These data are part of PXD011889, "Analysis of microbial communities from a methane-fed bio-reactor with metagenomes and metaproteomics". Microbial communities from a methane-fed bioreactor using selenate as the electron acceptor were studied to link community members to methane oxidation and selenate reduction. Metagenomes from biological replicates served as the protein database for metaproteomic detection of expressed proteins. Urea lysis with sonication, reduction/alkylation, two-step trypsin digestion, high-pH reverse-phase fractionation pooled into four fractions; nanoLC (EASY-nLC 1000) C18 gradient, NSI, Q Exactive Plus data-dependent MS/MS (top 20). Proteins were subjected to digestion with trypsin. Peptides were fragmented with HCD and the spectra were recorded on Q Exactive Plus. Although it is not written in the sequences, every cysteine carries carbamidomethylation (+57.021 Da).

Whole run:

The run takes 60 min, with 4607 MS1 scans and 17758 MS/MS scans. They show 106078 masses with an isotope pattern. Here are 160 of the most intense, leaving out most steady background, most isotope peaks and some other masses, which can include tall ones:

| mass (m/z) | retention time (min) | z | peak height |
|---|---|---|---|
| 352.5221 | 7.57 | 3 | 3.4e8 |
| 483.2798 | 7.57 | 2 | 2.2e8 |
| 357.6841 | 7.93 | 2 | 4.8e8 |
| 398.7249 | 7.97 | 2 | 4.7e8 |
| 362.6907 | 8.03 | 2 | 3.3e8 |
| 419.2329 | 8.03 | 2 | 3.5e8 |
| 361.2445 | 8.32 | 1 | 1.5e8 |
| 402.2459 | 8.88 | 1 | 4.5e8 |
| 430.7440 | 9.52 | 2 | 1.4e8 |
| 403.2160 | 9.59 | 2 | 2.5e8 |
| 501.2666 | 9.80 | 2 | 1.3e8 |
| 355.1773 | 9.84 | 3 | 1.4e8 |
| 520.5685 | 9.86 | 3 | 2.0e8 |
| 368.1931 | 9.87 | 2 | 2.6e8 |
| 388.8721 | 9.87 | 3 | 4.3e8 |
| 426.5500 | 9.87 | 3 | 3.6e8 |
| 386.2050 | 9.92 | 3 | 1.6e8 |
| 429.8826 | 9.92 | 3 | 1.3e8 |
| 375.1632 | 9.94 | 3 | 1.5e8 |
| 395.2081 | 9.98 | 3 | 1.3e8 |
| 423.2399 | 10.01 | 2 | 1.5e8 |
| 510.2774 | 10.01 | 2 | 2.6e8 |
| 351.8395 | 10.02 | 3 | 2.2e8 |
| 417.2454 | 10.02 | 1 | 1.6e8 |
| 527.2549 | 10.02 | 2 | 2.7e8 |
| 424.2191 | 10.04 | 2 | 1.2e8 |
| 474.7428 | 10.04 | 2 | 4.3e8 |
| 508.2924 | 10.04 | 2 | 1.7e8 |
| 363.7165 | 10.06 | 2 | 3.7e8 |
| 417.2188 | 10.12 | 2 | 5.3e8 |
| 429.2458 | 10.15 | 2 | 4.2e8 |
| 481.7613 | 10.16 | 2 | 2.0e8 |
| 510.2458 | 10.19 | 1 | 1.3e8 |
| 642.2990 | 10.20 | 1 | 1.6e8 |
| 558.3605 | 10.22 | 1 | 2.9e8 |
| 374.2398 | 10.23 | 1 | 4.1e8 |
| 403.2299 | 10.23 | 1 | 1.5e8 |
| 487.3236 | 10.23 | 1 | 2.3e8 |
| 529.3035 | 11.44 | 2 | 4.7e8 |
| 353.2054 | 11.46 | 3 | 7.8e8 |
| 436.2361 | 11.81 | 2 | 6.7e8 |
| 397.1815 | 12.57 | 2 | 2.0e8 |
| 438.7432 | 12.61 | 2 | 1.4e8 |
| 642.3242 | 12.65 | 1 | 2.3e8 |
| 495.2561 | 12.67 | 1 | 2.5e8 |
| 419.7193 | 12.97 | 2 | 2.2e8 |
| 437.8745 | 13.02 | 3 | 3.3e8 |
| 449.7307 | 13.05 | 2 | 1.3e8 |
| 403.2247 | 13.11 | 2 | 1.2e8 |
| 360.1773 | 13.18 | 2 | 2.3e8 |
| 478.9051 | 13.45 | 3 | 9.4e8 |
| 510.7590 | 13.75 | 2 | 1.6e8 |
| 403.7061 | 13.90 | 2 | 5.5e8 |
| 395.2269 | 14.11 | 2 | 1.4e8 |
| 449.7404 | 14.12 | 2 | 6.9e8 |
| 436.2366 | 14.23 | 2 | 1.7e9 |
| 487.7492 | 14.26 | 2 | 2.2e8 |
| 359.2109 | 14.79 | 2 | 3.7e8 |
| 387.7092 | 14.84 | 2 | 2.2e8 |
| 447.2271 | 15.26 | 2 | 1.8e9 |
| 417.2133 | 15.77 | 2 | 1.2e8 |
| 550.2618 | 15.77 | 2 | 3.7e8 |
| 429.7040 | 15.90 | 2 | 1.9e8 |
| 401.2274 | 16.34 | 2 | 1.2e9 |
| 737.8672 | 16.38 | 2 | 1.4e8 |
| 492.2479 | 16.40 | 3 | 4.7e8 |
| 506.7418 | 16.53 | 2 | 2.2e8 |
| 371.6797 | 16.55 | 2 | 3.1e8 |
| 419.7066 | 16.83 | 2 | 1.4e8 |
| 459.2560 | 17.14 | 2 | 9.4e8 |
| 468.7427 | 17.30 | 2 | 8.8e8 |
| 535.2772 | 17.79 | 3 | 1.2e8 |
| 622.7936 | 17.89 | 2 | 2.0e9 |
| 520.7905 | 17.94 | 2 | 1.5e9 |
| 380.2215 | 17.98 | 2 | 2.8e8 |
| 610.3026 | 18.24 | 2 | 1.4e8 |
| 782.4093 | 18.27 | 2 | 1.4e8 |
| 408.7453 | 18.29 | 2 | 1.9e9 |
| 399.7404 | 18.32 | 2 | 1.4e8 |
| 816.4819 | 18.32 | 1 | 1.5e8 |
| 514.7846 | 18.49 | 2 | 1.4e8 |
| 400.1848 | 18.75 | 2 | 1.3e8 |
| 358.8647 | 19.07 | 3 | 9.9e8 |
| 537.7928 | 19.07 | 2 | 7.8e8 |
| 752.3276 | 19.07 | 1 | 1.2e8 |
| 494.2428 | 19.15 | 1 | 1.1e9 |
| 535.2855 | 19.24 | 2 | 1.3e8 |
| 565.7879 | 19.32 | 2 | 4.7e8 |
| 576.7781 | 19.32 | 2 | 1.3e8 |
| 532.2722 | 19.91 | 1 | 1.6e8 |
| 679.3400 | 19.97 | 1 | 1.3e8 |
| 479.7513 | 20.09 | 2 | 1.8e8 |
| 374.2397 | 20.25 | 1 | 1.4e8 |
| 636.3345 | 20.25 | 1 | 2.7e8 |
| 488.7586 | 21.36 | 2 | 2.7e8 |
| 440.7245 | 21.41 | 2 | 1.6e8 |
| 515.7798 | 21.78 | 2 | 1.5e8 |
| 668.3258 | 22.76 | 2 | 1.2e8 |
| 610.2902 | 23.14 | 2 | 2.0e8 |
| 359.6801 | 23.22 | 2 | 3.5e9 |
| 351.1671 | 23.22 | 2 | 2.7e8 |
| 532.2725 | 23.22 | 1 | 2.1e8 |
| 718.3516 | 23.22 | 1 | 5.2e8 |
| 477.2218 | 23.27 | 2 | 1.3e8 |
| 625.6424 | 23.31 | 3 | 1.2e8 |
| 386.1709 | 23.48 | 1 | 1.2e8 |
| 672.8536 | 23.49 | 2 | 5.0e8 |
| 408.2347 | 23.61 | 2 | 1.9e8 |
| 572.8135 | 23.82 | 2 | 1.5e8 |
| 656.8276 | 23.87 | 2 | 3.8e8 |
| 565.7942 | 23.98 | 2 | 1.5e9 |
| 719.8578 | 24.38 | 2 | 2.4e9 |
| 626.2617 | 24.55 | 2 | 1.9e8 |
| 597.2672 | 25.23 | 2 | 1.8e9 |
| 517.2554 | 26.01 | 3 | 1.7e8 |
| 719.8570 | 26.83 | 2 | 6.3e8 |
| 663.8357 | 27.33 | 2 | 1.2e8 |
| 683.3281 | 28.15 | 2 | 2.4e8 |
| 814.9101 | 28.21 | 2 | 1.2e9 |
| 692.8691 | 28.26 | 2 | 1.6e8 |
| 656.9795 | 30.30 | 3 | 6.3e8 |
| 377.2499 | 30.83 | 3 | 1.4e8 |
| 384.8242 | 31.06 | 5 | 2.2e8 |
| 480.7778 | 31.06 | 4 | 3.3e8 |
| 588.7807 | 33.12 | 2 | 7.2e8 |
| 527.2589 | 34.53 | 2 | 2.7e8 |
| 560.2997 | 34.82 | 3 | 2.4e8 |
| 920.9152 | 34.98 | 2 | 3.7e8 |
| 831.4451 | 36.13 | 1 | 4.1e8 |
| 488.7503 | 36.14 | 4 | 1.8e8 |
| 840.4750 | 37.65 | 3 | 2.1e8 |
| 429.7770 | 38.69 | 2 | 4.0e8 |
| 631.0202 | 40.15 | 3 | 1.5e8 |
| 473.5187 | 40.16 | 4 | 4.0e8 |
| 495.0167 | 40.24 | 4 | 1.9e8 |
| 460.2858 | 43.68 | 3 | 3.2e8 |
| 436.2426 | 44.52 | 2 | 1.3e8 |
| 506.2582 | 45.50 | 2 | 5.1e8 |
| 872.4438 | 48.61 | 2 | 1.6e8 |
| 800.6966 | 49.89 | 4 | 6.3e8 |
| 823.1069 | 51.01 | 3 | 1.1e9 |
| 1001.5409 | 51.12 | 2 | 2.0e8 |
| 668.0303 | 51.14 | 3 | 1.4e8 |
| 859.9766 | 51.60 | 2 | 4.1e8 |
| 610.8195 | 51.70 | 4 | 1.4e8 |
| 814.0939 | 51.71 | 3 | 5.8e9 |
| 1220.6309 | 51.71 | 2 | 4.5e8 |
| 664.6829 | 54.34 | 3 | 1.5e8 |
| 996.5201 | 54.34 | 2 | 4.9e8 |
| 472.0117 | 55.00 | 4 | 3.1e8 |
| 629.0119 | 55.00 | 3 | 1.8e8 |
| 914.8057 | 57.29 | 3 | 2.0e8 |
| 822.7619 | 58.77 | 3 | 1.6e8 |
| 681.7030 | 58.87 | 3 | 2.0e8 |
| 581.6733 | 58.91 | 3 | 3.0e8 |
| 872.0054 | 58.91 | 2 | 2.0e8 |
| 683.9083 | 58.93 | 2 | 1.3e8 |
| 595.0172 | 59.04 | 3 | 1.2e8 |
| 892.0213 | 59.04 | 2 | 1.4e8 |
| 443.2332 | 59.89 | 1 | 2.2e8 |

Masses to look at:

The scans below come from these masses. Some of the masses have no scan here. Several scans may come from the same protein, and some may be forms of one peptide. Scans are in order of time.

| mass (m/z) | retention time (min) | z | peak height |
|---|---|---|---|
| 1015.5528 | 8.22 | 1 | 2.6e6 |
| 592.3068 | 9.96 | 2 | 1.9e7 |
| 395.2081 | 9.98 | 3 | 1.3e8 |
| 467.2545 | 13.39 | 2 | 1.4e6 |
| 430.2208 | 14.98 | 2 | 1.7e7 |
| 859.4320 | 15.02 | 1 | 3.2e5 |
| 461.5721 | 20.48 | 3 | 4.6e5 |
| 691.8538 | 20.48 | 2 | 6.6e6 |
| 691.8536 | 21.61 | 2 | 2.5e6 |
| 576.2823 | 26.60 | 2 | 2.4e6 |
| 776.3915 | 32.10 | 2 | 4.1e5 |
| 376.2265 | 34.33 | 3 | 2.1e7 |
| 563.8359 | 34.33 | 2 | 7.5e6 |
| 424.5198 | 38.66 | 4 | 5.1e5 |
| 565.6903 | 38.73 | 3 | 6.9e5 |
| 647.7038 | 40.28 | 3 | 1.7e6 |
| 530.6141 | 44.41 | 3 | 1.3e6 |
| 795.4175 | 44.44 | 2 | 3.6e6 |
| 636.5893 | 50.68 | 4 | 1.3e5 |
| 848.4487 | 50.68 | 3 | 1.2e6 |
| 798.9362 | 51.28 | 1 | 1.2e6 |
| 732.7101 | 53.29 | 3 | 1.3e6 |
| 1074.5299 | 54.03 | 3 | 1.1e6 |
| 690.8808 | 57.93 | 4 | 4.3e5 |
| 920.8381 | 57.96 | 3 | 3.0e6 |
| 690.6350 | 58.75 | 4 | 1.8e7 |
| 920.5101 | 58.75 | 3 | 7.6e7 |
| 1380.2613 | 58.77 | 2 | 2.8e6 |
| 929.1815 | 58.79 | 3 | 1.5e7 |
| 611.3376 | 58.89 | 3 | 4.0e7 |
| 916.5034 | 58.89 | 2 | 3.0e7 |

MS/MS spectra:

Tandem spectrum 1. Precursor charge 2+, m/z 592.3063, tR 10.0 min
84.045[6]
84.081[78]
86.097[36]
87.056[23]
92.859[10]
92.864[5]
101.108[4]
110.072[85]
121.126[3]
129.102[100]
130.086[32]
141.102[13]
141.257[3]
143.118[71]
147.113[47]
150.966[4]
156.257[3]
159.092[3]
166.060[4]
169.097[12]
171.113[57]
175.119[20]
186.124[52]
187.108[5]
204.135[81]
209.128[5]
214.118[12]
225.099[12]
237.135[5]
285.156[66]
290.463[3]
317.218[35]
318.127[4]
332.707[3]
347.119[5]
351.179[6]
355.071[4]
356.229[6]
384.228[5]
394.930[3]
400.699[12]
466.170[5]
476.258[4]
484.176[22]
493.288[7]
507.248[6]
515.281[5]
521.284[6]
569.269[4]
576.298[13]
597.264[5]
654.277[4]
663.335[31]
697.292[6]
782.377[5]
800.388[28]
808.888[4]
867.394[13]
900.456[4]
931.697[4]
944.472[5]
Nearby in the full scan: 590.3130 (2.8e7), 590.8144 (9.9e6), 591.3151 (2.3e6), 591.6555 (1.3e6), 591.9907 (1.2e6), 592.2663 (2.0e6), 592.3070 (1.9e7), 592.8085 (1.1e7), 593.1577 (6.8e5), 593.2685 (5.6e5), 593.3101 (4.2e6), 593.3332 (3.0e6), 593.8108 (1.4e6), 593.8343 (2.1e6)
Possible sequences: {"AVNVHSSGDIGK": "confident, 99%"}
Protein: Uncharacterized protein (LMG27198_27960, A0A9W6LSY2, Methylocystis echinoides)
Fragment annotation:
  84.08 immonium K-NH3
  86.10 immonium L/I
  87.06 immonium N
  101.11 immonium K
  110.07 immonium H
  129.10 y1-H2O
  130.09 y1-NH3
  143.12 a2
  147.11 y1
  171.11 b2
  186.12 y2-H2O
  187.11 y2-NH3
  204.14 y2
  214.12 internal-VN
  225.10 internal-HS
  237.14 internal-VH
  285.16 b3
  317.22 y3
  347.12 internal-SSGD
  351.18 internal-NVH
  356.23 a4
  384.23 b4
  400.70 y8 2+
  493.29 a5
  521.28 b5
  576.30 y6
  663.34 y7
  782.38 y8-H2O
  800.39 y8
  867.39 b9

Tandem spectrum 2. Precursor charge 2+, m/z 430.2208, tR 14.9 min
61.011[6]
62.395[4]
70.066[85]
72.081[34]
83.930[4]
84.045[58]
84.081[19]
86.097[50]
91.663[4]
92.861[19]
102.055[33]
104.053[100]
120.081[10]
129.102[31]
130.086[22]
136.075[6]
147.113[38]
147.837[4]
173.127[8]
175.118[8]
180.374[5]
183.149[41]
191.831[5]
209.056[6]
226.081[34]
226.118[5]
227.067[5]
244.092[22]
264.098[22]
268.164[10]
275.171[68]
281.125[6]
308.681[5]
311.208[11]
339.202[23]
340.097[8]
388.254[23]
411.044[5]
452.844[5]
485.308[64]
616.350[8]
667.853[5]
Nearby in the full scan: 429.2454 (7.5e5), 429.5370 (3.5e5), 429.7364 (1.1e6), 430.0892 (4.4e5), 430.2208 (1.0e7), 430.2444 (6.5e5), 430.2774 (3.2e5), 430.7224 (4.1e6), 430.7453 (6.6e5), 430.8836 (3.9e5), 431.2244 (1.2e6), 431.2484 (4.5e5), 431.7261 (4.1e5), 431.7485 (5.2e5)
Possible sequences: {"ENMPIGAK": "confident, 99%"}
Protein: Large ribosomal subunit protein uL5 (rplE, A0A9W6GXB0, Methylocystis echinoides)
Fragment annotation:
  70.07 immonium P
  84.05 immonium E-H2O
  84.08 immonium K-NH3
  86.10 immonium L/I
  102.06 a1
  104.05 immonium M
  129.10 y1-H2O
  130.09 y1-NH3
  147.11 y1
  226.08 b2-H2O
  227.07 b2-NH3
  244.09 b2
  268.16 internal-PIG
  275.17 y3
  308.68 y6 2+
  339.20 internal-PIGA
  388.25 y4
  485.31 y5
  616.35 y6

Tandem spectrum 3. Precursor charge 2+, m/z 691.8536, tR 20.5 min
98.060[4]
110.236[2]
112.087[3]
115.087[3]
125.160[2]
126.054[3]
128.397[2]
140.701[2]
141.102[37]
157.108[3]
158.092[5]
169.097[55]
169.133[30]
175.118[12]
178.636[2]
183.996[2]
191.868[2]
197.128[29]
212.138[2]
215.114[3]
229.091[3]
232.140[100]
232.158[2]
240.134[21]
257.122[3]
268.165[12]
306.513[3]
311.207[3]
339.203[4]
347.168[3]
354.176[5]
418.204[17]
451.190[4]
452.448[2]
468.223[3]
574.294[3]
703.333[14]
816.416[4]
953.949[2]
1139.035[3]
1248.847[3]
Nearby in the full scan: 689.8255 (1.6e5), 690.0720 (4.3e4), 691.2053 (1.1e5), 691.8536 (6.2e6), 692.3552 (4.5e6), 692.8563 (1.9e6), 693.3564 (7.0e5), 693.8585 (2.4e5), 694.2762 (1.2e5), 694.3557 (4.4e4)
Possible sequences: {"VPAANNIEVGADGR": "confident, 99%"}
Protein: Formate--tetrahydrofolate ligase (fhs, A0A9W6GXH9, Methylocystis echinoides)
Fragment annotation:
  112.09 immonium R-NH3
  141.10 internal-PA-CO
  157.11 y1-H2O
  158.09 y1-NH3
  169.10 internal-PA
  169.13 a2
  175.12 y1
  197.13 b2
  215.11 y2-NH3
  229.09 internal-NN
  232.14 y2
  240.13 internal-PAA
  257.12 internal-AAN
  268.17 b3
  311.21 a4
  339.20 b4
  347.17 y3
  354.18 internal-PAAN
  418.20 y4
  574.29 y6
  703.33 y7
  816.42 y8

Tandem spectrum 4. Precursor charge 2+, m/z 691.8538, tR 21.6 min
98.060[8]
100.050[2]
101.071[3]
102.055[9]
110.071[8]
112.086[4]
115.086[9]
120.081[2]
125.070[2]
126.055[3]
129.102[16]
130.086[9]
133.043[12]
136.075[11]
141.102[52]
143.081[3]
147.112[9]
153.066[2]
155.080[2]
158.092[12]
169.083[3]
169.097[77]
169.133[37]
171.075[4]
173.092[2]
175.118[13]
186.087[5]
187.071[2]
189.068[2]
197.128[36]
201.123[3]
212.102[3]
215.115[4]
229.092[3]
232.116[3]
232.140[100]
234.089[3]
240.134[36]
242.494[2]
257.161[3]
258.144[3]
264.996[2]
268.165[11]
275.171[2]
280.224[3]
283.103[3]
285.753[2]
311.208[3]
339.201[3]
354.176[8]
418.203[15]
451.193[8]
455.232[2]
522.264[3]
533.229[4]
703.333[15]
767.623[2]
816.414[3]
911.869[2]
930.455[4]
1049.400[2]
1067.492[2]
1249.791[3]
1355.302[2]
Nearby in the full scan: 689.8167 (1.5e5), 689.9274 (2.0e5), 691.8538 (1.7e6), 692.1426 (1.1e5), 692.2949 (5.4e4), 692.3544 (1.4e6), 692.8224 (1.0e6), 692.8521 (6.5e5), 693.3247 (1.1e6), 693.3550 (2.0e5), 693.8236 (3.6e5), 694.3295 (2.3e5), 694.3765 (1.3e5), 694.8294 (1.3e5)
Same precursor as scan 3. The peaks in common include that scan's b2, b3, b4, y1, y2, y4, y7 and y8.
Possible sequences: {"VPAANNIEVGADGR": "confident, 99%"}
Protein: Formate--tetrahydrofolate ligase (fhs, A0A9W6GXH9, Methylocystis echinoides)
Fragment annotation:
  102.06 immonium E
  112.09 immonium R-NH3
  115.09 internal-AA-CO
  141.10 internal-PA-CO
  143.08 internal-AA
  158.09 y1-NH3
  169.10 internal-PA
  169.13 a2
  175.12 y1
  186.09 internal-AN
  187.07 internal-AD
  197.13 b2
  215.12 y2-NH3
  229.09 internal-NN
  232.14 y2
  240.13 internal-PAA
  268.17 b3
  311.21 a4
  339.20 b4
  354.18 internal-PAAN
  418.20 y4
  703.33 y7
  816.41 y8
  930.46 y9

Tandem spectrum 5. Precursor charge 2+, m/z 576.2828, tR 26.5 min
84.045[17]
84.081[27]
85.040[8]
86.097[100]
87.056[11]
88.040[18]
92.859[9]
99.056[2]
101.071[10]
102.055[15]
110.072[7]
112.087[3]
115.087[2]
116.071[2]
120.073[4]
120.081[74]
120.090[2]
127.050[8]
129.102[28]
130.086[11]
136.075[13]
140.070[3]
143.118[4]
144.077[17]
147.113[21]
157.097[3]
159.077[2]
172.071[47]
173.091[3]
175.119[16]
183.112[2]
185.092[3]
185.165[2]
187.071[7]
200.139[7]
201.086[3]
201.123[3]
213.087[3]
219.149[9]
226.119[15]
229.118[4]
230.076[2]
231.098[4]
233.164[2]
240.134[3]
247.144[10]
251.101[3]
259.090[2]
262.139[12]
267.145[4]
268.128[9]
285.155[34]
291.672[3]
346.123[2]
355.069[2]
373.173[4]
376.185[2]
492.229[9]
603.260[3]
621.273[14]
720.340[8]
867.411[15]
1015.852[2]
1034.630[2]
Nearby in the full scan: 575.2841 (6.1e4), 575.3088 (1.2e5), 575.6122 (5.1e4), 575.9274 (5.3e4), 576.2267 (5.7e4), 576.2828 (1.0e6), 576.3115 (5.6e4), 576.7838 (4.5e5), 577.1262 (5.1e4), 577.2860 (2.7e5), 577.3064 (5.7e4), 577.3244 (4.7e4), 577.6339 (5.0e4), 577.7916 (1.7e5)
Possible sequences: {"NGLFVETEDK": "confident, 99%"}
Protein: Carbohydrate porin (F7D13_01985, A0ABX6EG17, Methylocystis rosea)
Fragment annotation:
  84.05 immonium E-H2O
  84.08 immonium K-NH3
  86.10 immonium L/I
  87.06 a1
  88.04 immonium D
  102.06 immonium E
  120.08 immonium F
  129.10 y1-H2O
  130.09 y1-NH3
  144.08 a2
  147.11 y1
  172.07 b2
  201.12 internal-VE-CO
  213.09 internal-ET-H2O
  219.15 internal-FV-CO
  229.12 internal-VE
  231.10 internal-ET
  247.14 internal-FV
  262.14 y2
  267.15 b3-H2O
  268.13 b3-NH3
  285.16 b3
  346.12 internal-TED
  373.17 y3-H2O
  376.19 internal-FVE
  492.23 y4
  603.26 y5-H2O
  621.27 y5
  720.34 y6
  867.41 y7

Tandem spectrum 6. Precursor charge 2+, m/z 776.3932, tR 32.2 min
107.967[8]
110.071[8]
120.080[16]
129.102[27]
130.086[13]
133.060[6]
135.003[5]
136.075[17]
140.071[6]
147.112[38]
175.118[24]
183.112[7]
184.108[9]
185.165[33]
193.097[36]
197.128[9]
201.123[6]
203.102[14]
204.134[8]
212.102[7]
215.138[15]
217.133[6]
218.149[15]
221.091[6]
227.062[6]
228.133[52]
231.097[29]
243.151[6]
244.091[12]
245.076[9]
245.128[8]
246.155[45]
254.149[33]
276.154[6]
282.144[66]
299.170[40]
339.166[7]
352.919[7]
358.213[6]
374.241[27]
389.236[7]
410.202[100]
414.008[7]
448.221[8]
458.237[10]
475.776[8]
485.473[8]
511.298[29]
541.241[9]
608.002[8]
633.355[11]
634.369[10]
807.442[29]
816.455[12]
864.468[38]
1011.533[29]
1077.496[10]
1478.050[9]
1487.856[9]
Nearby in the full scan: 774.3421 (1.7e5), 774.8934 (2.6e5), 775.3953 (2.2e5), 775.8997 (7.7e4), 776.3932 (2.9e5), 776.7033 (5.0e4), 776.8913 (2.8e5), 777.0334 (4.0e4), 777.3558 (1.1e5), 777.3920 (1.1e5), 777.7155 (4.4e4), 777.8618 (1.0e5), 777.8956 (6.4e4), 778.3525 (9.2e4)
Possible sequences: {"[Gln->pyro-Glu]-QAVQMFGPAQHGVAK": "confident, 99%"}
Protein: 5,6,7,8-tetrahydromethanopterin hydro-lyase (LMG27198_07850, A0A9W6LT66, Methylocystis echinoides)
Fragment annotation:
  110.07 immonium H
  120.08 immonium F
  129.10 y1-H2O
  130.09 y1-NH3
  147.11 y1
  201.12 y2-NH3
  218.15 y2
  228.13 internal-VQ
  254.15 a3
  282.14 b3
  299.17 internal-AVQ
  374.24 y4
  410.20 b4
  511.30 y5
  541.24 b5
  807.44 y8
  864.47 y9
  1011.53 y10

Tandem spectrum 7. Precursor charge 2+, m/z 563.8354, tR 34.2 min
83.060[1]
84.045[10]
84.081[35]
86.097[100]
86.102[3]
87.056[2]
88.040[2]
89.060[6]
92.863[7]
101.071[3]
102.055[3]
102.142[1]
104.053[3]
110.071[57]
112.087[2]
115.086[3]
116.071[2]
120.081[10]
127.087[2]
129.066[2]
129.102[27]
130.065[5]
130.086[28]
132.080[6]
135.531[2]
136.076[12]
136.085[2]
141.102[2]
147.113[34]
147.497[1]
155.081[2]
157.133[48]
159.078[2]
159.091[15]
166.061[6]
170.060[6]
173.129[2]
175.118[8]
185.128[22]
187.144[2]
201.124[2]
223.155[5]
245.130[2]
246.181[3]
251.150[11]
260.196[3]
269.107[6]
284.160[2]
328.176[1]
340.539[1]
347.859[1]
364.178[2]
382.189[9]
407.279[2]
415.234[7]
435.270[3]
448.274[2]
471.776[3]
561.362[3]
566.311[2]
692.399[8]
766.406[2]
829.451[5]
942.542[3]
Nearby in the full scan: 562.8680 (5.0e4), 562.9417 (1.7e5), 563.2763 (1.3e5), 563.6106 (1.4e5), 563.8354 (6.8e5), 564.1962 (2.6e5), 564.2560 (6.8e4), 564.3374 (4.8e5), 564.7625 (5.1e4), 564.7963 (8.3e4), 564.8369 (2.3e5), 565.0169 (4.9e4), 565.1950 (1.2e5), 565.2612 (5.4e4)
Possible sequences: {"AILHMLSTLK": "confident, 99%"}
Protein: Methylenetetrahydromethanopterin dehydrogenase (LMG27198_30520, A0A9W6GWB4, Methylocystis echinoides)
Fragment annotation:
  84.08 immonium K-NH3
  86.10 immonium L/I
  104.05 immonium M
  110.07 immonium H
  129.10 y1-H2O
  130.09 y1-NH3
  147.11 y1
  157.13 a2
  173.13 internal-LS-CO
  185.13 b2
  201.12 internal-LS
  223.16 internal-LH-CO
  245.13 internal-ML
  251.15 internal-LH
  260.20 y2
  269.11 internal-HM
  382.19 internal-LHM
  407.28 a4
  415.23 y7 2+
  435.27 b4
  448.27 y4
  471.78 y8 2+
  561.36 y5
  566.31 b5
  692.40 y6
  829.45 y7
  942.54 y8

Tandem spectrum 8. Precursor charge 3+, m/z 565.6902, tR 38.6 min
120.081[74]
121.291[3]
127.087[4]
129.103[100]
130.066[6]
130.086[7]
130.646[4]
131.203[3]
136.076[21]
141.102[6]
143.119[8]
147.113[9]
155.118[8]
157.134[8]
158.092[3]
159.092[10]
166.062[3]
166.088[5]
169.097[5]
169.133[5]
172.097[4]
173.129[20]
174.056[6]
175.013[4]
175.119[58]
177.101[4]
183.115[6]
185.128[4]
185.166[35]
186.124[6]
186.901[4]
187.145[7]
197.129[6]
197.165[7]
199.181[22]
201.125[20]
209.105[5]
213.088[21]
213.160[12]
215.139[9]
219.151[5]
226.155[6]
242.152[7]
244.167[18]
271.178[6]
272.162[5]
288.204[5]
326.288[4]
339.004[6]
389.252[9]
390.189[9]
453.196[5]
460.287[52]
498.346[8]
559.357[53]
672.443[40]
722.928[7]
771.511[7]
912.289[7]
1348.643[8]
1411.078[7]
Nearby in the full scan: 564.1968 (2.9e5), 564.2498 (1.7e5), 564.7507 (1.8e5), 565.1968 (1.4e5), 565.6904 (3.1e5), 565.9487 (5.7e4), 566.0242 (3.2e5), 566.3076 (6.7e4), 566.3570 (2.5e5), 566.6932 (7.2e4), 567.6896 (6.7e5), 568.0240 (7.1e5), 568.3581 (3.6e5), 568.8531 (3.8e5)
Possible sequences: {"KAGLKPDITVIVATIR": "confident, 99%"}
Protein: Formate--tetrahydrofolate ligase (fhs, A0A9W6GXH9, Methylocystis echinoides)
Fragment annotation:
  158.09 y1-NH3
  175.12 y1
  183.12 b2-NH3
  186.12 y3-H2O 2+
  242.15 internal-AGL
  271.18 y2-NH3
  272.16 internal-VAT
  288.20 y2
  389.25 y3
  460.29 y4
  498.35 b5
  559.36 y5
  672.44 y6
  771.51 y7

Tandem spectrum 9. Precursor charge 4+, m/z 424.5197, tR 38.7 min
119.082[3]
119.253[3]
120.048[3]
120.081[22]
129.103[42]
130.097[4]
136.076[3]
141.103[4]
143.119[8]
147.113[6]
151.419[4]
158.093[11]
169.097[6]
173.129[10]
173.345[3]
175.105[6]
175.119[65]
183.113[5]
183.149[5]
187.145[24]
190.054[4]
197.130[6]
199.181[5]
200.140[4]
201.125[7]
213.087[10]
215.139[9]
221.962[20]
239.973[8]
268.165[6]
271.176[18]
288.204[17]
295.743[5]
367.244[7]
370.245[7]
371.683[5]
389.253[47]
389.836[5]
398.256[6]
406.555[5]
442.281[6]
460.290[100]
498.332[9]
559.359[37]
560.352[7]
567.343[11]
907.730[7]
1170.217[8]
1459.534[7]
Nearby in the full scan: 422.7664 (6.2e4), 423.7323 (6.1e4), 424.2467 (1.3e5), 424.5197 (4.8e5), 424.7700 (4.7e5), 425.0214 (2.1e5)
Same neutral mass as scan 8, at another charge and at about the same time. Recurring here: that scan's y1, y2, y3, y4 and y5.
Possible sequences: {"KAGLKPDITVIVATIR": "confident, 99%"}
Protein: Formate--tetrahydrofolate ligase (fhs, A0A9W6GXH9, Methylocystis echinoides)
Fragment annotation:
  120.08 b3-H2O 2+
  158.09 y1-NH3
  173.13 internal-TV-CO
  175.12 y1
  183.11 b2-NH3
  187.15 internal-IT-CO
  197.13 internal-IT-H2O
  200.14 b2
  201.13 internal-TV
  213.09 internal-PD
  215.14 internal-IT
  271.18 y2-NH3
  288.20 y2
  370.25 b4
  389.25 y3
  442.28 y4-H2O
  460.29 y4
  559.36 y5

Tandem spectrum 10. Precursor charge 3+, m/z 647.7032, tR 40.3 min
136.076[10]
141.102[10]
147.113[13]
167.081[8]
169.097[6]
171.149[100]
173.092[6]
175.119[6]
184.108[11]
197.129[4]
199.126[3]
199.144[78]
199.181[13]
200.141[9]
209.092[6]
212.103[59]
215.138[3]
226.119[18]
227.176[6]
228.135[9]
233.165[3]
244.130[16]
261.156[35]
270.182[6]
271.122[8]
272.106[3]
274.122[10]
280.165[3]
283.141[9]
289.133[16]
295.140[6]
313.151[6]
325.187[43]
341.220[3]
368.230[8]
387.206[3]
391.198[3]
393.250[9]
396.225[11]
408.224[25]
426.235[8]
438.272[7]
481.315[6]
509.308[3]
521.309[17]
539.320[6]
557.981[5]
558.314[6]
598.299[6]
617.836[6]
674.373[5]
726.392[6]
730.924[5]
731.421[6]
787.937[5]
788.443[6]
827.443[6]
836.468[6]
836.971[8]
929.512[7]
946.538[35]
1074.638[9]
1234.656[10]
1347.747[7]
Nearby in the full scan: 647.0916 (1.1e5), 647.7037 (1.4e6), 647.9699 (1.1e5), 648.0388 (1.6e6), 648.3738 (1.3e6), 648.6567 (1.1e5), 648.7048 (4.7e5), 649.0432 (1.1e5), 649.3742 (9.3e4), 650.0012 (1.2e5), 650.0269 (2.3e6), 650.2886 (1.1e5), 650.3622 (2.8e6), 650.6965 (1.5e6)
Possible sequences: {"VVAPNLLCKPNTILFNK": "confident, 99%"}
Protein: 5,6,7,8-tetrahydromethanopterin hydro-lyase (LMG27198_07850, A0A9W6LT66, Methylocystis echinoides)
Fragment annotation:
  141.10 internal-AP-CO
  147.11 y1
  169.10 internal-AP
  171.15 a2
  184.11 internal-PN-CO
  197.13 internal-TI-H2O
  199.14 b2
  199.18 internal-LL-CO
  200.14 internal-NL-CO
  212.10 internal-PN
  215.14 internal-TI
  227.18 internal-LL
  228.14 internal-NL
  244.13 y2-NH3
  261.16 y2
  270.18 b3
  274.12 internal-LC
  283.14 internal-APN
  289.13 internal-CK
  295.14 internal-PNT-H2O
  313.15 internal-PNT
  325.19 internal-PNL
  341.22 internal-NLL
  368.23 y6 2+
  387.21 internal-LLC
  391.20 y3-NH3
  396.23 internal-APNL
  408.22 y3
  426.24 internal-PNTI
  438.27 internal-PNLL
  521.31 y4
  539.32 internal-PNTIL
  557.98 y14 3+
  558.31 y14 3+ 13C
  598.30 internal-PNLLC
  617.84 y10 2+
  674.37 y11 2+
  730.92 y12 2+
  731.42 y12 2+ 13C
  787.94 y13 2+
  788.44 y13 2+ 13C
  836.47 y14 2+
  836.97 y14 2+ 13C
  929.51 y8-NH3
  946.54 y8
  1074.64 y9
  1234.66 y10
  1347.75 y11

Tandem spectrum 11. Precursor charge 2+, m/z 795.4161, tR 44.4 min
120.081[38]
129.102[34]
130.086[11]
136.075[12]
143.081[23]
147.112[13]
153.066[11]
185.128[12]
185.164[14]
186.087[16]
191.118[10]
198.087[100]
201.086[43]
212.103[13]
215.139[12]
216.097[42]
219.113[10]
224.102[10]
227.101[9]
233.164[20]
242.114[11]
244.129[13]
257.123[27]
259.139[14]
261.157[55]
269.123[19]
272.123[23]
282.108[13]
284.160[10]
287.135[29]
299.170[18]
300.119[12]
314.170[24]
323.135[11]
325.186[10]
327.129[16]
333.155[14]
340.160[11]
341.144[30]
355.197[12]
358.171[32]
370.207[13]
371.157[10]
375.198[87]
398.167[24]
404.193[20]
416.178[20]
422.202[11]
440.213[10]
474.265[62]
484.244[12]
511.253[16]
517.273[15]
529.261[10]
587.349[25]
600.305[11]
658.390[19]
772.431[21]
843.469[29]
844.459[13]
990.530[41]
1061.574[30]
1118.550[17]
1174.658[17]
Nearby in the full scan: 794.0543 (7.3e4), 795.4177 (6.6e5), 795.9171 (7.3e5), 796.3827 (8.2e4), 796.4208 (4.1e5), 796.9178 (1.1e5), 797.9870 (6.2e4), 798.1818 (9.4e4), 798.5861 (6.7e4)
Possible sequences: {"GSAAELAFANALVNNK": "confident, 99%"}
Protein: 5,6,7,8-tetrahydromethanopterin hydro-lyase (LMG27198_07850, A0A9W6LT66, Methylocystis echinoides)
Fragment annotation:
  120.08 immonium F
  129.10 y1-H2O
  130.09 y1-NH3
  143.08 internal-AA
  147.11 y1
  185.13 internal-LA
  186.09 internal-AN
  191.12 internal-AF-CO
  198.09 b3-H2O
  201.09 internal-AE
  216.10 b3
  219.11 internal-AF
  244.13 y2-NH3
  257.12 internal-ANA
  259.14 a4
  261.16 y2
  269.12 b4-H2O
  272.12 internal-AAE
  287.14 b4
  299.17 internal-NAL
  314.17 internal-AEL
  333.16 internal-FAN
  358.17 y3-NH3
  370.21 internal-ANAL
  375.20 y3
  398.17 b5-H2O
  404.19 internal-AFAN
  416.18 b5
  474.27 y4
  511.25 b6-H2O
  529.26 b6
  587.35 y5
  600.31 b7
  658.39 y6
  772.43 y7
  843.47 y8
  990.53 y9
  1061.57 y10
  1174.66 y11

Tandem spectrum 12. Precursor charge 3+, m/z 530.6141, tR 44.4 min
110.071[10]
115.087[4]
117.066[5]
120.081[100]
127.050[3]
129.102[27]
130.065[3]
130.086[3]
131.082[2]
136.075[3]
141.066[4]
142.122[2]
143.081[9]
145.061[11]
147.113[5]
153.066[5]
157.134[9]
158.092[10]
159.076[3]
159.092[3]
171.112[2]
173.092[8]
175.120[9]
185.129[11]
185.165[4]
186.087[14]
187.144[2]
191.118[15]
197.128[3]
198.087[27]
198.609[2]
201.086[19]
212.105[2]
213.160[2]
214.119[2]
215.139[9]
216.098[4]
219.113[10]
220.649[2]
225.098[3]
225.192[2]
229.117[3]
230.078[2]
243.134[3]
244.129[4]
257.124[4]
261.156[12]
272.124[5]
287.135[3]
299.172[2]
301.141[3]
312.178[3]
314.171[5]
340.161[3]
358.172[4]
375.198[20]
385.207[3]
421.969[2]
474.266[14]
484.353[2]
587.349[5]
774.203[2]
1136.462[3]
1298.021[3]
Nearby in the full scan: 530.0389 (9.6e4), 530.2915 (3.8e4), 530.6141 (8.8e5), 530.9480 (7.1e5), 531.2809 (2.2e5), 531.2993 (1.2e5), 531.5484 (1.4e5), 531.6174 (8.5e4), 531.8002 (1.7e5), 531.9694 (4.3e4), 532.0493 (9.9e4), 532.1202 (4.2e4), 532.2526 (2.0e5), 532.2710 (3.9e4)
Same neutral mass as scan 11, in a different charge state and at about the same time. Shared peaks include that scan's b3, b4, y1, y2, y3, y4 and y5.
Possible sequences: {"GSAAELAFANALVNNK": "confident, 99%"}
Protein: 5,6,7,8-tetrahydromethanopterin hydro-lyase (LMG27198_07850, A0A9W6LT66, Methylocystis echinoides)
Fragment annotation:
  115.09 internal-AA-CO
  117.07 a2
  120.08 immonium F
  127.05 b2-H2O
  129.10 y1-H2O
  130.09 y1-NH3
  131.08 y2 2+
  141.07 internal-SA-H2O
  143.08 internal-AA
  145.06 b2
  147.11 y1
  157.13 internal-LA-CO
  158.09 internal-AN-CO
  159.08 internal-SA
  173.09 internal-AE-CO
  185.13 internal-LA
  185.17 internal-LV-CO
  186.09 internal-AN
  191.12 internal-AF-CO
  198.09 b3-H2O
  201.09 internal-AE
  213.16 internal-LV
  214.12 internal-VN
  215.14 internal-EL-CO
  216.10 b3
  219.11 internal-AF
  243.13 internal-EL
  244.13 y2-NH3
  257.12 internal-ANA
  261.16 y2
  272.12 internal-AAE
  287.14 b4
  299.17 internal-NAL
  314.17 internal-AEL
  358.17 y3-NH3
  375.20 y3
  385.21 internal-AAEL
  474.27 y4
  587.35 y5

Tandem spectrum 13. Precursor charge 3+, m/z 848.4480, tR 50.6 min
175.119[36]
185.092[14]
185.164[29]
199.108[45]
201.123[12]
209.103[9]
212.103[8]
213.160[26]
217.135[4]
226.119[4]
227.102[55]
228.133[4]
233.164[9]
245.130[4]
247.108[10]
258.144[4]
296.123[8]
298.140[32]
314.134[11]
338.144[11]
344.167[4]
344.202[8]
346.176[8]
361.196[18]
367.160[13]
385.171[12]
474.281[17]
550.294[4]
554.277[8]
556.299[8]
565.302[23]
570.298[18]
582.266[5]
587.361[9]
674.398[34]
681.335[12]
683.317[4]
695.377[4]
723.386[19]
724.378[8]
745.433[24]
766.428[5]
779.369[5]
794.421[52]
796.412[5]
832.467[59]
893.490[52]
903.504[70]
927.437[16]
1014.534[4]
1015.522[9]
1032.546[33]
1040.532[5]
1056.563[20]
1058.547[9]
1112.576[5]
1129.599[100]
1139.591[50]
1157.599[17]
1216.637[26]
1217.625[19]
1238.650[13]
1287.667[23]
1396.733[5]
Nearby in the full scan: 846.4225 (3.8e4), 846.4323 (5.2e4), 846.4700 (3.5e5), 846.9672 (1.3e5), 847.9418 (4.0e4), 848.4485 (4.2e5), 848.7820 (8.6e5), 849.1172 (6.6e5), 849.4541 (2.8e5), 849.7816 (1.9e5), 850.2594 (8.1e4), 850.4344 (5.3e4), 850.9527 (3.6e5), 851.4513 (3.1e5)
Possible sequences: {"VLMLEHAVYTVASPEASASILWR": "confident, 99%"}
Protein: Acetyl-coenzyme A carboxylase carboxyl transferase subunit alpha (accA, A0A9W6GTG0, Methylocystis echinoides)
Fragment annotation:
  175.12 y1
  185.09 internal-SP
  185.16 a2
  199.11 internal-PE-CO
  201.12 internal-TV
  209.10 internal-HA
  213.16 b2
  217.14 internal-LM-CO
  227.10 internal-PE
  245.13 internal-LM
  258.14 internal-VAS
  296.12 internal-SPE-H2O
  298.14 internal-PEA
  314.13 internal-SPE
  338.14 internal-EHA
  344.20 b3
  361.20 y2
  385.17 internal-ASPE
  474.28 y3
  556.30 y10-H2O 2+
  565.30 y10 2+
  570.30 b10-H2O 2+
  587.36 y4
  674.40 y5
  723.39 b6
  745.43 y6
  766.43 a7
  794.42 b7
  832.47 y7
  893.49 b8
  903.50 y8
  1014.53 y9-H2O
  1015.52 y9-NH3
  1032.55 y9
  1112.58 y10-NH3
  1129.60 y10
  1139.59 b10-H2O
  1157.60 b10
  1216.64 y11
  1238.65 b11-H2O
  1287.67 y12
  1396.73 b13-H2O

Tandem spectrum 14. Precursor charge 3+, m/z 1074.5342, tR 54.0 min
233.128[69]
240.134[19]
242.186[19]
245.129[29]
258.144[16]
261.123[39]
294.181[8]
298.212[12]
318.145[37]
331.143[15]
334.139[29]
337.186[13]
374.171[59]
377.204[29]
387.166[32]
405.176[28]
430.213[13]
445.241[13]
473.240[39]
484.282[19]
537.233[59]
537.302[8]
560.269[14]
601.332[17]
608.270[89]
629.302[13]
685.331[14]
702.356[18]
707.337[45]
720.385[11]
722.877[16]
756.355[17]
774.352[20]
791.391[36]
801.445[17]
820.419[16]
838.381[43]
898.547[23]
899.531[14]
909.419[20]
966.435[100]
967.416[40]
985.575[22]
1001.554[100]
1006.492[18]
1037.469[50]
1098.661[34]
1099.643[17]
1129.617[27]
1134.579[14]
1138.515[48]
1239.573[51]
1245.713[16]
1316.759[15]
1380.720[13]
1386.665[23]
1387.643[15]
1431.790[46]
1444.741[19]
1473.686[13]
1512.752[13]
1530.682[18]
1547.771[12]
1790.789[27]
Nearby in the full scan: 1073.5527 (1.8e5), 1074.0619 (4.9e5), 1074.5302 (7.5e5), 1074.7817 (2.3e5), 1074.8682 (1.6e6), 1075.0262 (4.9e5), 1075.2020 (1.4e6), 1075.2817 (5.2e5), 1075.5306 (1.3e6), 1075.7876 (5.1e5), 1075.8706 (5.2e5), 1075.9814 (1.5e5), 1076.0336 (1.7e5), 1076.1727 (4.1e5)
Possible sequences: {"ALLKPFEVSLFADPYGSFTTAGAMVACTEK": "confident, 99%"}
Protein: Methylenetetrahydromethanopterin dehydrogenase (LMG27198_30520, A0A9W6GWB4, Methylocystis echinoides)
Fragment annotation:
  233.13 internal-PY-CO
  242.19 internal-LK
  245.13 internal-PF
  258.14 y2-H2O
  261.12 internal-PY
  298.21 b3
  318.15 internal-PYG
  331.14 internal-VAC
  334.14 internal-FAD
  374.17 internal-PFE
  377.20 y3
  405.18 internal-PYGS
  473.24 internal-PFEV
  484.28 b9-H2O 2+
  537.23 y4
  560.27 internal-PFEVS
  608.27 y5
  707.34 y6
  838.38 y7
  898.55 b8
  909.42 y8
  966.44 y9
  985.58 b9
  1037.47 y10
  1098.66 b10
  1138.52 y11
  1239.57 y12
  1245.71 b11
  1316.76 b12
  1386.67 y13
  1431.79 b13
  1473.69 y14
  1530.68 y15
  1790.79 y17

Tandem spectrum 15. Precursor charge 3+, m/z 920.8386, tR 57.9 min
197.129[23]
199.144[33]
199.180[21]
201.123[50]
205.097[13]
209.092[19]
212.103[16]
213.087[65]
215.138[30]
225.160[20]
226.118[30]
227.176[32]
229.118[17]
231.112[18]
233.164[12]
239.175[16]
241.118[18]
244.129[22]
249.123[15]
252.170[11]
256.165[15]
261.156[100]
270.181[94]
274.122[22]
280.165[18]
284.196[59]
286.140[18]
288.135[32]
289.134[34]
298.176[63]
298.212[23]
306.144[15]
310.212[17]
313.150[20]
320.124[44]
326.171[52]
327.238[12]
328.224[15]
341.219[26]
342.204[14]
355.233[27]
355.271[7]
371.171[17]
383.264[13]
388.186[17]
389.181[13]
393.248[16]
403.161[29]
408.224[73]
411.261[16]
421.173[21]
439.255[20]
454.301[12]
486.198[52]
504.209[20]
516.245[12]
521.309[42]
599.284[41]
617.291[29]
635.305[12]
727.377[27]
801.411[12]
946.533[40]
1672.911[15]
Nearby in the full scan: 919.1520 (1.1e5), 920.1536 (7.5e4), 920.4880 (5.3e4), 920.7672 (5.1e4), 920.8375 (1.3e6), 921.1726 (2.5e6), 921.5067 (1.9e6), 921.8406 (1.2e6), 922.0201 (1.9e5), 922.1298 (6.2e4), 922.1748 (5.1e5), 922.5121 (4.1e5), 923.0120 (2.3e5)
Compared with scan 10, the neutral mass is about 819.41 Da heavier. Shared peaks include scan 10's y2, y3, y4 and y8.
Possible sequences: {"DGFTTLLAVVAPN[Deamidated]LLCKPNTILFNK": "fairly confident, 90%"}
Protein: 5,6,7,8-tetrahydromethanopterin hydro-lyase (LMG27198_07850, A0A9W6LT66, Methylocystis echinoides)
Fragment annotation:
  244.13 y2-NH3
  261.16 y2
  270.18 internal-AVV
  284.20 internal-LAV
  288.14 internal-GFT-H2O
  298.21 internal-LLA
  306.14 internal-GFT
  310.21 internal-TLL-H2O
  313.15 internal-PNT
  320.12 b3
  326.17 internal-PN[Deamidated]L
  328.22 internal-TLL
  341.22 internal-AVVA
  342.20 internal-N[Deamidated]LL
  383.26 internal-LAVV
  403.16 b4-H2O
  408.22 y3
  421.17 b4
  439.26 internal-PN[Deamidated]LL
  504.21 b5-H2O
  521.31 y4
  599.28 internal-PN[Deamidated]LLC
  617.29 b6-H2O
  635.31 b6
  727.38 internal-PN[Deamidated]LLCK
  801.41 b8-H2O
  946.53 y8
  1672.91 y14

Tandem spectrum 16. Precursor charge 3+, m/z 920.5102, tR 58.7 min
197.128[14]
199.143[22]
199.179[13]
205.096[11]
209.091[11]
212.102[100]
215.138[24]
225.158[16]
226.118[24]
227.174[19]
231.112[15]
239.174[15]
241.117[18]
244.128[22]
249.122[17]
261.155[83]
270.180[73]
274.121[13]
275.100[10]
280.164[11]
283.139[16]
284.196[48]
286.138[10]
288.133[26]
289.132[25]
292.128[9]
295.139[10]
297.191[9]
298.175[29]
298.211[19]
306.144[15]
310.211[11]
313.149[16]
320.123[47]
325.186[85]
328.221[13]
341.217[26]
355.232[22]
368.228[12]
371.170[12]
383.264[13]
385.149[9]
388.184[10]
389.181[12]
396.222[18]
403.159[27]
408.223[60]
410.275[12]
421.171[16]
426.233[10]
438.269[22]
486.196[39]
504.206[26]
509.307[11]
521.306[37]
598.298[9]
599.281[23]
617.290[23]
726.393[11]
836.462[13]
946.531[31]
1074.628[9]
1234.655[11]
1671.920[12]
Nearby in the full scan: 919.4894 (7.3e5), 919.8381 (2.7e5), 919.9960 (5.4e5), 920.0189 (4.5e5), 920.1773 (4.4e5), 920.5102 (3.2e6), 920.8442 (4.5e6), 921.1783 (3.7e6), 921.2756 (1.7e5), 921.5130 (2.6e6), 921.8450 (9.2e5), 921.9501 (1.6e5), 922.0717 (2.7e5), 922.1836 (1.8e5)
Relative to scan 15, this peptide measures about 0.99 Da lighter. Shared peaks include scan 15's b3, b4, y2, y3, y4 and y8. Moved by the same mass: that scan's y14 to 1671.92.
Possible sequences: {"DGFTTLLAVVAPNLLCKPNTILFNK": "fairly confident, 90%"}
Protein: 5,6,7,8-tetrahydromethanopterin hydro-lyase (LMG27198_07850, A0A9W6LT66, Methylocystis echinoides)
Fragment annotation:
  244.13 y2-NH3
  261.16 y2
  270.18 internal-AVV
  283.14 internal-APN
  284.20 internal-LAV
  288.13 internal-GFT-H2O
  292.13 a3
  295.14 internal-PNT-H2O
  298.21 internal-LLA
  306.14 internal-GFT
  310.21 internal-TLL-H2O
  313.15 internal-PNT
  320.12 b3
  325.19 internal-PNL
  328.22 internal-TLL
  341.22 internal-NLL
  383.26 internal-LAVV
  396.22 internal-APNL
  403.16 b4-H2O
  408.22 y3
  421.17 b4
  426.23 internal-PNTI
  438.27 internal-PNLL
  504.21 b5-H2O
  521.31 y4
  598.30 internal-PNLLC
  617.29 b6-H2O
  726.39 internal-PNLLCK
  836.46 y14 2+
  946.53 y8
  1074.63 y9
  1234.66 y10
  1671.92 y14

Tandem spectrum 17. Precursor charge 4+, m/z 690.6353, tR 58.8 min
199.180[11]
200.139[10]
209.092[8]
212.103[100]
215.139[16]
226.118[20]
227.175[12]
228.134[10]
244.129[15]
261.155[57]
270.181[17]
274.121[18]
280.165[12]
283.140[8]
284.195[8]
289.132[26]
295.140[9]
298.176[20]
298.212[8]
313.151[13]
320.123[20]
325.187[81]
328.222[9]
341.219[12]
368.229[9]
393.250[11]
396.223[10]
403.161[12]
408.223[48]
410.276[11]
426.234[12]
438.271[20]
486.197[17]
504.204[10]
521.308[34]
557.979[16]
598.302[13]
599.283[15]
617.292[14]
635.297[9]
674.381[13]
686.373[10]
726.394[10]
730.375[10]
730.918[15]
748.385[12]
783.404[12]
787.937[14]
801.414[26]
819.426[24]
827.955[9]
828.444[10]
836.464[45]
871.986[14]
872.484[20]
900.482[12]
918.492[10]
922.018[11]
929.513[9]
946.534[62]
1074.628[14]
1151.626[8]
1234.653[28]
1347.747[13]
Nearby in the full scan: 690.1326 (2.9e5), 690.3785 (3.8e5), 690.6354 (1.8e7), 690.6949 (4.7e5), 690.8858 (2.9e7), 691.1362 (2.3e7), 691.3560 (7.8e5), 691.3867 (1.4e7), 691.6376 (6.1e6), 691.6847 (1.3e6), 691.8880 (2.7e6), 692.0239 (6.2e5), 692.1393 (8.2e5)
Same neutral mass as scan 16, at another charge and at about the same time. Shared peaks include scan 16's b3, y2, y3, y4, y8, y9, y10 and y14 2+.
Possible sequences: {"DGFTTLLAVVAPNLLCKPNTILFNK": "confident, 99%"}
Protein: 5,6,7,8-tetrahydromethanopterin hydro-lyase (LMG27198_07850, A0A9W6LT66, Methylocystis echinoides)
Fragment annotation:
  199.18 internal-LL-CO
  200.14 internal-NL-CO
  212.10 internal-PN
  215.14 internal-TL
  227.18 internal-LL
  228.13 internal-NL
  244.13 y2-NH3
  261.16 y2
  270.18 internal-AVV
  274.12 internal-LC
  283.14 internal-APN
  284.20 internal-LAV
  289.13 internal-CK
  295.14 internal-PNT-H2O
  298.21 internal-LLA
  313.15 internal-PNT
  320.12 b3
  325.19 internal-PNL
  328.22 internal-TLL
  341.22 internal-NLL
  396.22 internal-APNL
  403.16 b4-H2O
  408.22 y3
  426.23 internal-PNTI
  438.27 internal-PNLL
  504.20 b5-H2O
  521.31 y4
  557.98 y14 3+
  598.30 internal-PNLLC
  617.29 b6-H2O
  635.30 b6
  674.38 y11 2+
  686.37 p-NH3 4+
  726.39 internal-PNLLCK
  730.38 b7-H2O
  730.92 y12 2+
  748.39 b7
  787.94 y13 2+
  801.41 b8-H2O
  819.43 b8
  827.96 y14-NH3 2+
  836.46 y14 2+
  871.99 y15 2+
  872.48 y15 2+ 13C
  900.48 b9-H2O
  918.49 b9
  929.51 y8-NH3
  946.53 y8
  1074.63 y9
  1234.65 y10
  1347.75 y11

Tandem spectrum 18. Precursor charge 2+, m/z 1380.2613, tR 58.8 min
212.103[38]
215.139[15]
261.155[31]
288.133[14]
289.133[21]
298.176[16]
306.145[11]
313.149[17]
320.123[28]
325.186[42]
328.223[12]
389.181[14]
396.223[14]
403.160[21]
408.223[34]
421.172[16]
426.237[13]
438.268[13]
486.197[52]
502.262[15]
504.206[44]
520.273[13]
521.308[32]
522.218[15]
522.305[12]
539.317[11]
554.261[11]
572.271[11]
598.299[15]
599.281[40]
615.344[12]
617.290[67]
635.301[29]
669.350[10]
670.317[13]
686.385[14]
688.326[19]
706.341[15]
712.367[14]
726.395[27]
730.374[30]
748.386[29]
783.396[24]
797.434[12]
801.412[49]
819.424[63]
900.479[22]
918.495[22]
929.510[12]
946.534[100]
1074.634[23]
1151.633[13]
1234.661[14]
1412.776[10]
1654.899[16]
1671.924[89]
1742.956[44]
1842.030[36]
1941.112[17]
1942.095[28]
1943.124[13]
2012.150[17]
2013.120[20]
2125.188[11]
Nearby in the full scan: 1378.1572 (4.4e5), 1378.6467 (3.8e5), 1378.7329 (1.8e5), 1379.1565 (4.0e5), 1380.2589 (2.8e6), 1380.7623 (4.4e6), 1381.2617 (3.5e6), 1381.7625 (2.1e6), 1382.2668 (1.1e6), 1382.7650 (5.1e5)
Same neutral mass as scan 16, at another charge and at about the same time. Recurring here: that scan's b4, y2, y3, y4, y8, y9, y10 and y14.
Possible sequences: {"DGFTTLLAVVAPNLLCKPNTILFNK": "confident, 99%"}
Protein: 5,6,7,8-tetrahydromethanopterin hydro-lyase (LMG27198_07850, A0A9W6LT66, Methylocystis echinoides)
Fragment annotation:
  212.10 internal-PN
  215.14 internal-TL
  261.16 y2
  288.13 internal-GFT-H2O
  289.13 internal-CK
  306.15 internal-GFT
  313.15 internal-PNT
  320.12 b3
  325.19 internal-PNL
  328.22 internal-TLL
  396.22 internal-APNL
  403.16 b4-H2O
  408.22 y3
  421.17 b4
  426.24 internal-PNTI
  438.27 internal-PNLL
  504.21 b5-H2O
  521.31 y4
  522.22 b5
  539.32 internal-PNTIL
  598.30 internal-PNLLC
  617.29 b6-H2O
  635.30 b6
  686.39 internal-PNTILF
  726.40 internal-PNLLCK
  730.37 b7-H2O
  748.39 b7
  801.41 b8-H2O
  819.42 b8
  900.48 b9-H2O
  918.50 b9
  929.51 y8-NH3
  946.53 y8
  1074.63 y9
  1234.66 y10
  1412.78 b14
  1654.90 y14-NH3
  1671.92 y14
  1742.96 y15
  1842.03 y16
  1941.11 y17
  2012.15 y18

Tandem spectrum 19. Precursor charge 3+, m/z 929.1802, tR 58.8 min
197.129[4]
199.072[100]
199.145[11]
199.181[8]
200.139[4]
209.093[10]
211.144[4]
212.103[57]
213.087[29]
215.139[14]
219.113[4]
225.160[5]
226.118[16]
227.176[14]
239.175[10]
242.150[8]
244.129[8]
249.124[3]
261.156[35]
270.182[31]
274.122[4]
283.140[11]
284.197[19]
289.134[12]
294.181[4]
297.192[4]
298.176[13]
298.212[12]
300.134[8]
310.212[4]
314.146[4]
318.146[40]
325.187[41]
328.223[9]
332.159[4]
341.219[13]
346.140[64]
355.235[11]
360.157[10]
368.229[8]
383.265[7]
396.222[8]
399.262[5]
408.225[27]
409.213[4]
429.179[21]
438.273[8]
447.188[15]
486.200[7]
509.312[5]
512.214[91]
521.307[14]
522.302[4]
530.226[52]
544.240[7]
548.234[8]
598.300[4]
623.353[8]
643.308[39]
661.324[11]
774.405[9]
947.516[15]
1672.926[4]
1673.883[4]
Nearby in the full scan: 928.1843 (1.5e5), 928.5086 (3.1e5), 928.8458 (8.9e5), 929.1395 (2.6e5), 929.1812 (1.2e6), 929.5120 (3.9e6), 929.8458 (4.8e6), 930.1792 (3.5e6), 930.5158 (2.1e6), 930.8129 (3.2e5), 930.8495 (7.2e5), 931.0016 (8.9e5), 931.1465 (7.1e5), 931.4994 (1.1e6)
Possible sequences: {"[Delta:H(2)C(2)]-DGFTTLLAVVAPNLLCKPNTILFNK": "tentative, 40%", "something else": "tentative, 60%"}
Protein: 5,6,7,8-tetrahydromethanopterin hydro-lyase (LMG27198_07850, A0A9W6LT66, Methylocystis echinoides), if the peptide is right
Fragment annotation:
  197.13 internal-TL-H2O
  199.07 b2
  199.15 internal-VV
  199.18 internal-LL-CO
  212.10 internal-PN
  215.14 internal-TL
  227.18 internal-LL
  244.13 y2-NH3
  249.12 internal-FT
  261.16 y2
  270.18 internal-AVV
  274.12 internal-LC
  283.14 internal-APN
  284.20 internal-LAV
  289.13 internal-CK
  298.21 internal-LLA
  310.21 internal-TLL-H2O
  318.15 a3
  325.19 internal-PNL
  328.22 internal-TLL
  341.22 internal-NLL
  346.14 b3
  383.27 internal-LAVV
  396.22 internal-APNL
  399.26 internal-TLLA
  408.23 y3
  429.18 b4-H2O
  438.27 internal-PNLL
  447.19 b4
  521.31 y4
  530.23 b5-H2O
  548.23 b5
  598.30 internal-PNLLC
  643.31 b6-H2O
  661.32 b6
  774.41 b7

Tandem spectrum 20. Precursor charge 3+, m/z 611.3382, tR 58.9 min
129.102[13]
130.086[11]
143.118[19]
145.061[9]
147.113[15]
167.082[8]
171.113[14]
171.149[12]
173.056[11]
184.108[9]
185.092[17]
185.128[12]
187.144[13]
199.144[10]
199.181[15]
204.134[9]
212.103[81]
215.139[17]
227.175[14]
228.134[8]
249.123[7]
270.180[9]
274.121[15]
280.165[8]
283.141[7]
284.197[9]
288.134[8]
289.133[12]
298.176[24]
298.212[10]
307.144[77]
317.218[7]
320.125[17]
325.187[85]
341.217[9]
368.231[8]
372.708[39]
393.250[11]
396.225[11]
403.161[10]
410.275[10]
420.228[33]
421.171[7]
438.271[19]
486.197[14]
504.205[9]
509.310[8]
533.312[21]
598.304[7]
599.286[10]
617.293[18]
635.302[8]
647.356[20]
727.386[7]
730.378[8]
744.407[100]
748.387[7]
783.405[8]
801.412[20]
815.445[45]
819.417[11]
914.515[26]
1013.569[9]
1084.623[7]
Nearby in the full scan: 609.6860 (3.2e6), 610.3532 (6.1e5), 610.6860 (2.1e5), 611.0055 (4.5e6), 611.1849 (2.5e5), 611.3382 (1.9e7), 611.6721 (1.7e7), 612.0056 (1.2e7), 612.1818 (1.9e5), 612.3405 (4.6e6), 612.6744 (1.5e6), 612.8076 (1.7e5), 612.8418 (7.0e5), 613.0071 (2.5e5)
Compared with scan 18, this peptide measures about 927.52 Da lighter. Shared peaks include that scan's b3, b4, b6, b7 and b8. Shifted by that mass: that scan's y10 to 307.14 (y2 here), y14 to 744.41 (y6 here), y15 to 815.45 (y7 here), y16 to 914.52 (y8 here), y18 to 1084.62 (y10 here).
Possible sequences: {"DGFTTLLAVVAPNLLCK": "confident, 99%"}
Protein: 5,6,7,8-tetrahydromethanopterin hydro-lyase (LMG27198_07850, A0A9W6LT66, Methylocystis echinoides)
Fragment annotation:
  129.10 y1-H2O
  130.09 y1-NH3
  143.12 internal-AV-CO
  145.06 a2
  147.11 y1
  171.11 internal-AV
  171.15 internal-VV-CO
  173.06 b2
  184.11 internal-PN-CO
  185.13 internal-LA
  187.14 internal-TL-CO
  199.14 internal-VV
  199.18 internal-LL-CO
  212.10 internal-PN
  215.14 internal-TL
  227.18 internal-LL
  228.13 internal-NL
  249.12 internal-FT
  270.18 internal-AVV
  274.12 internal-LC
  283.14 internal-APN
  284.20 internal-LAV
  289.13 y2-H2O
  298.21 internal-LLA
  307.14 y2
  320.13 b3
  325.19 internal-PNL
  341.22 internal-NLL
  372.71 y6 2+
  396.23 internal-APNL
  403.16 b4-H2O
  420.23 y3
  421.17 b4
  438.27 internal-PNLL
  504.21 b5-H2O
  533.31 y4
  598.30 internal-PNLLC
  617.29 b6-H2O
  635.30 b6
  647.36 y5
  727.39 y6-NH3
  730.38 b7-H2O
  744.41 y6
  748.39 b7
  801.41 b8-H2O
  815.45 y7
  819.42 b8
  914.52 y8
  1084.62 y10

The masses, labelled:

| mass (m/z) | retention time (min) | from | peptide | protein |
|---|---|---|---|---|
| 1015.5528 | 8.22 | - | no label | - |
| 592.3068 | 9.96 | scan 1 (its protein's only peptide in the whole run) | AVNVHSSGDIGK | Uncharacterized protein (A0A9W6LSY2) (rests on one peptide) |
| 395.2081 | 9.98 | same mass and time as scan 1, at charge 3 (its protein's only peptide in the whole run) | AVNVHSSGDIGK | Uncharacterized protein (A0A9W6LSY2) (rests on one peptide) |
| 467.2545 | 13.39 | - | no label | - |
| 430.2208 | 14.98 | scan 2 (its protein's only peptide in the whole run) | ENMPIGAK | rplE (rests on one peptide) |
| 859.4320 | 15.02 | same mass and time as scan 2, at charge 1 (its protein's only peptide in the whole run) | ENMPIGAK | rplE (rests on one peptide) |
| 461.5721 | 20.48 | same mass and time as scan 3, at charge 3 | VPAANNIEVGADGR | fhs |
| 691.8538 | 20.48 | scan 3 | VPAANNIEVGADGR | fhs |
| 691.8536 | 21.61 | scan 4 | VPAANNIEVGADGR | fhs |
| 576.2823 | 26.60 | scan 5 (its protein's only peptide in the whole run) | NGLFVETEDK | Carbohydrate porin (A0ABX6EG17) (rests on one peptide) |
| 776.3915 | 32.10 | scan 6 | [Gln->pyro-Glu]-QAVQMFGPAQHGVAK | 5,6,7,8-tetrahydromethanopterin hydro-lyase (A0A9W6LT66) |
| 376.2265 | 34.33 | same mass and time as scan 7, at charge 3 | AILHMLSTLK | Methylenetetrahydromethanopterin dehydrogenase (A0A9W6GWB4) |
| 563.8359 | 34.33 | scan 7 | AILHMLSTLK | Methylenetetrahydromethanopterin dehydrogenase (A0A9W6GWB4) |
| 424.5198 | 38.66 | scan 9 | KAGLKPDITVIVATIR | fhs |
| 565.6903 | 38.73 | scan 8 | KAGLKPDITVIVATIR | fhs |
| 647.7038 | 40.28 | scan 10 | VVAPNLLCKPNTILFNK | 5,6,7,8-tetrahydromethanopterin hydro-lyase (A0A9W6LT66) |
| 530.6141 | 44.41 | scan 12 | GSAAELAFANALVNNK | 5,6,7,8-tetrahydromethanopterin hydro-lyase (A0A9W6LT66) |
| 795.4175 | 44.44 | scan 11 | GSAAELAFANALVNNK | 5,6,7,8-tetrahydromethanopterin hydro-lyase (A0A9W6LT66) |
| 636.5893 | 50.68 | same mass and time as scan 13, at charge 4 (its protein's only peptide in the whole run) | VLMLEHAVYTVASPEASASILWR | accA (rests on one peptide) |
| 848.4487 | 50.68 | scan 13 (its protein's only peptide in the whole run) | VLMLEHAVYTVASPEASASILWR | accA (rests on one peptide) |
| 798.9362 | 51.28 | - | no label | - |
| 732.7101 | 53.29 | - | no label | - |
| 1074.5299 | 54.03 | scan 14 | ALLKPFEVSLFADPYGSFTTAGAMVACTEK | Methylenetetrahydromethanopterin dehydrogenase (A0A9W6GWB4) |
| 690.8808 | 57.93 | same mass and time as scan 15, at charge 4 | DGFTTLLAVVAPN[Deamidated]LLCKPNTILFNK | 5,6,7,8-tetrahydromethanopterin hydro-lyase (A0A9W6LT66) |
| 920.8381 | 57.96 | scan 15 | DGFTTLLAVVAPN[Deamidated]LLCKPNTILFNK | 5,6,7,8-tetrahydromethanopterin hydro-lyase (A0A9W6LT66) |
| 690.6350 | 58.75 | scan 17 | DGFTTLLAVVAPNLLCKPNTILFNK | 5,6,7,8-tetrahydromethanopterin hydro-lyase (A0A9W6LT66) |
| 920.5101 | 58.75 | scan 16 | DGFTTLLAVVAPNLLCKPNTILFNK | 5,6,7,8-tetrahydromethanopterin hydro-lyase (A0A9W6LT66) |
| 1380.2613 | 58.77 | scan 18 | DGFTTLLAVVAPNLLCKPNTILFNK | 5,6,7,8-tetrahydromethanopterin hydro-lyase (A0A9W6LT66) |
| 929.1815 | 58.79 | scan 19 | [Delta:H(2)C(2)]-DGFTTLLAVVAPNLLCKPNTILFNK (only a guess) | 5,6,7,8-tetrahydromethanopterin hydro-lyase (A0A9W6LT66), if the peptide is right |
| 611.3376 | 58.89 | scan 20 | DGFTTLLAVVAPNLLCK | 5,6,7,8-tetrahydromethanopterin hydro-lyase (A0A9W6LT66) |
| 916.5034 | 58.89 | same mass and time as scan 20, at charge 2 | DGFTTLLAVVAPNLLCK | 5,6,7,8-tetrahydromethanopterin hydro-lyase (A0A9W6LT66) |

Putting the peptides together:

- Scans 3, 4, 8 and 9: 2 peptides of Formate--tetrahydrofolate ligase (fhs, A0A9W6GXH9, Methylocystis echinoides). These scans cover residues 383-398 and 604-617 of its 622 residues.
- Scans 6, 10, 11, 12, 15, 16, 17, 18 and 20: 5 peptides of 5,6,7,8-tetrahydromethanopterin hydro-lyase (LMG27198_07850, A0A9W6LT66, Methylocystis echinoides). These scans cover residues 31-71 and 79-93 of its 169 residues. Scan 19 may belong here too.
- Scans 7 and 14: 2 peptides of Methylenetetrahydromethanopterin dehydrogenase (LMG27198_30520, A0A9W6GWB4, Methylocystis echinoides). These scans cover residues 4-13 and 83-112 of its 296 residues.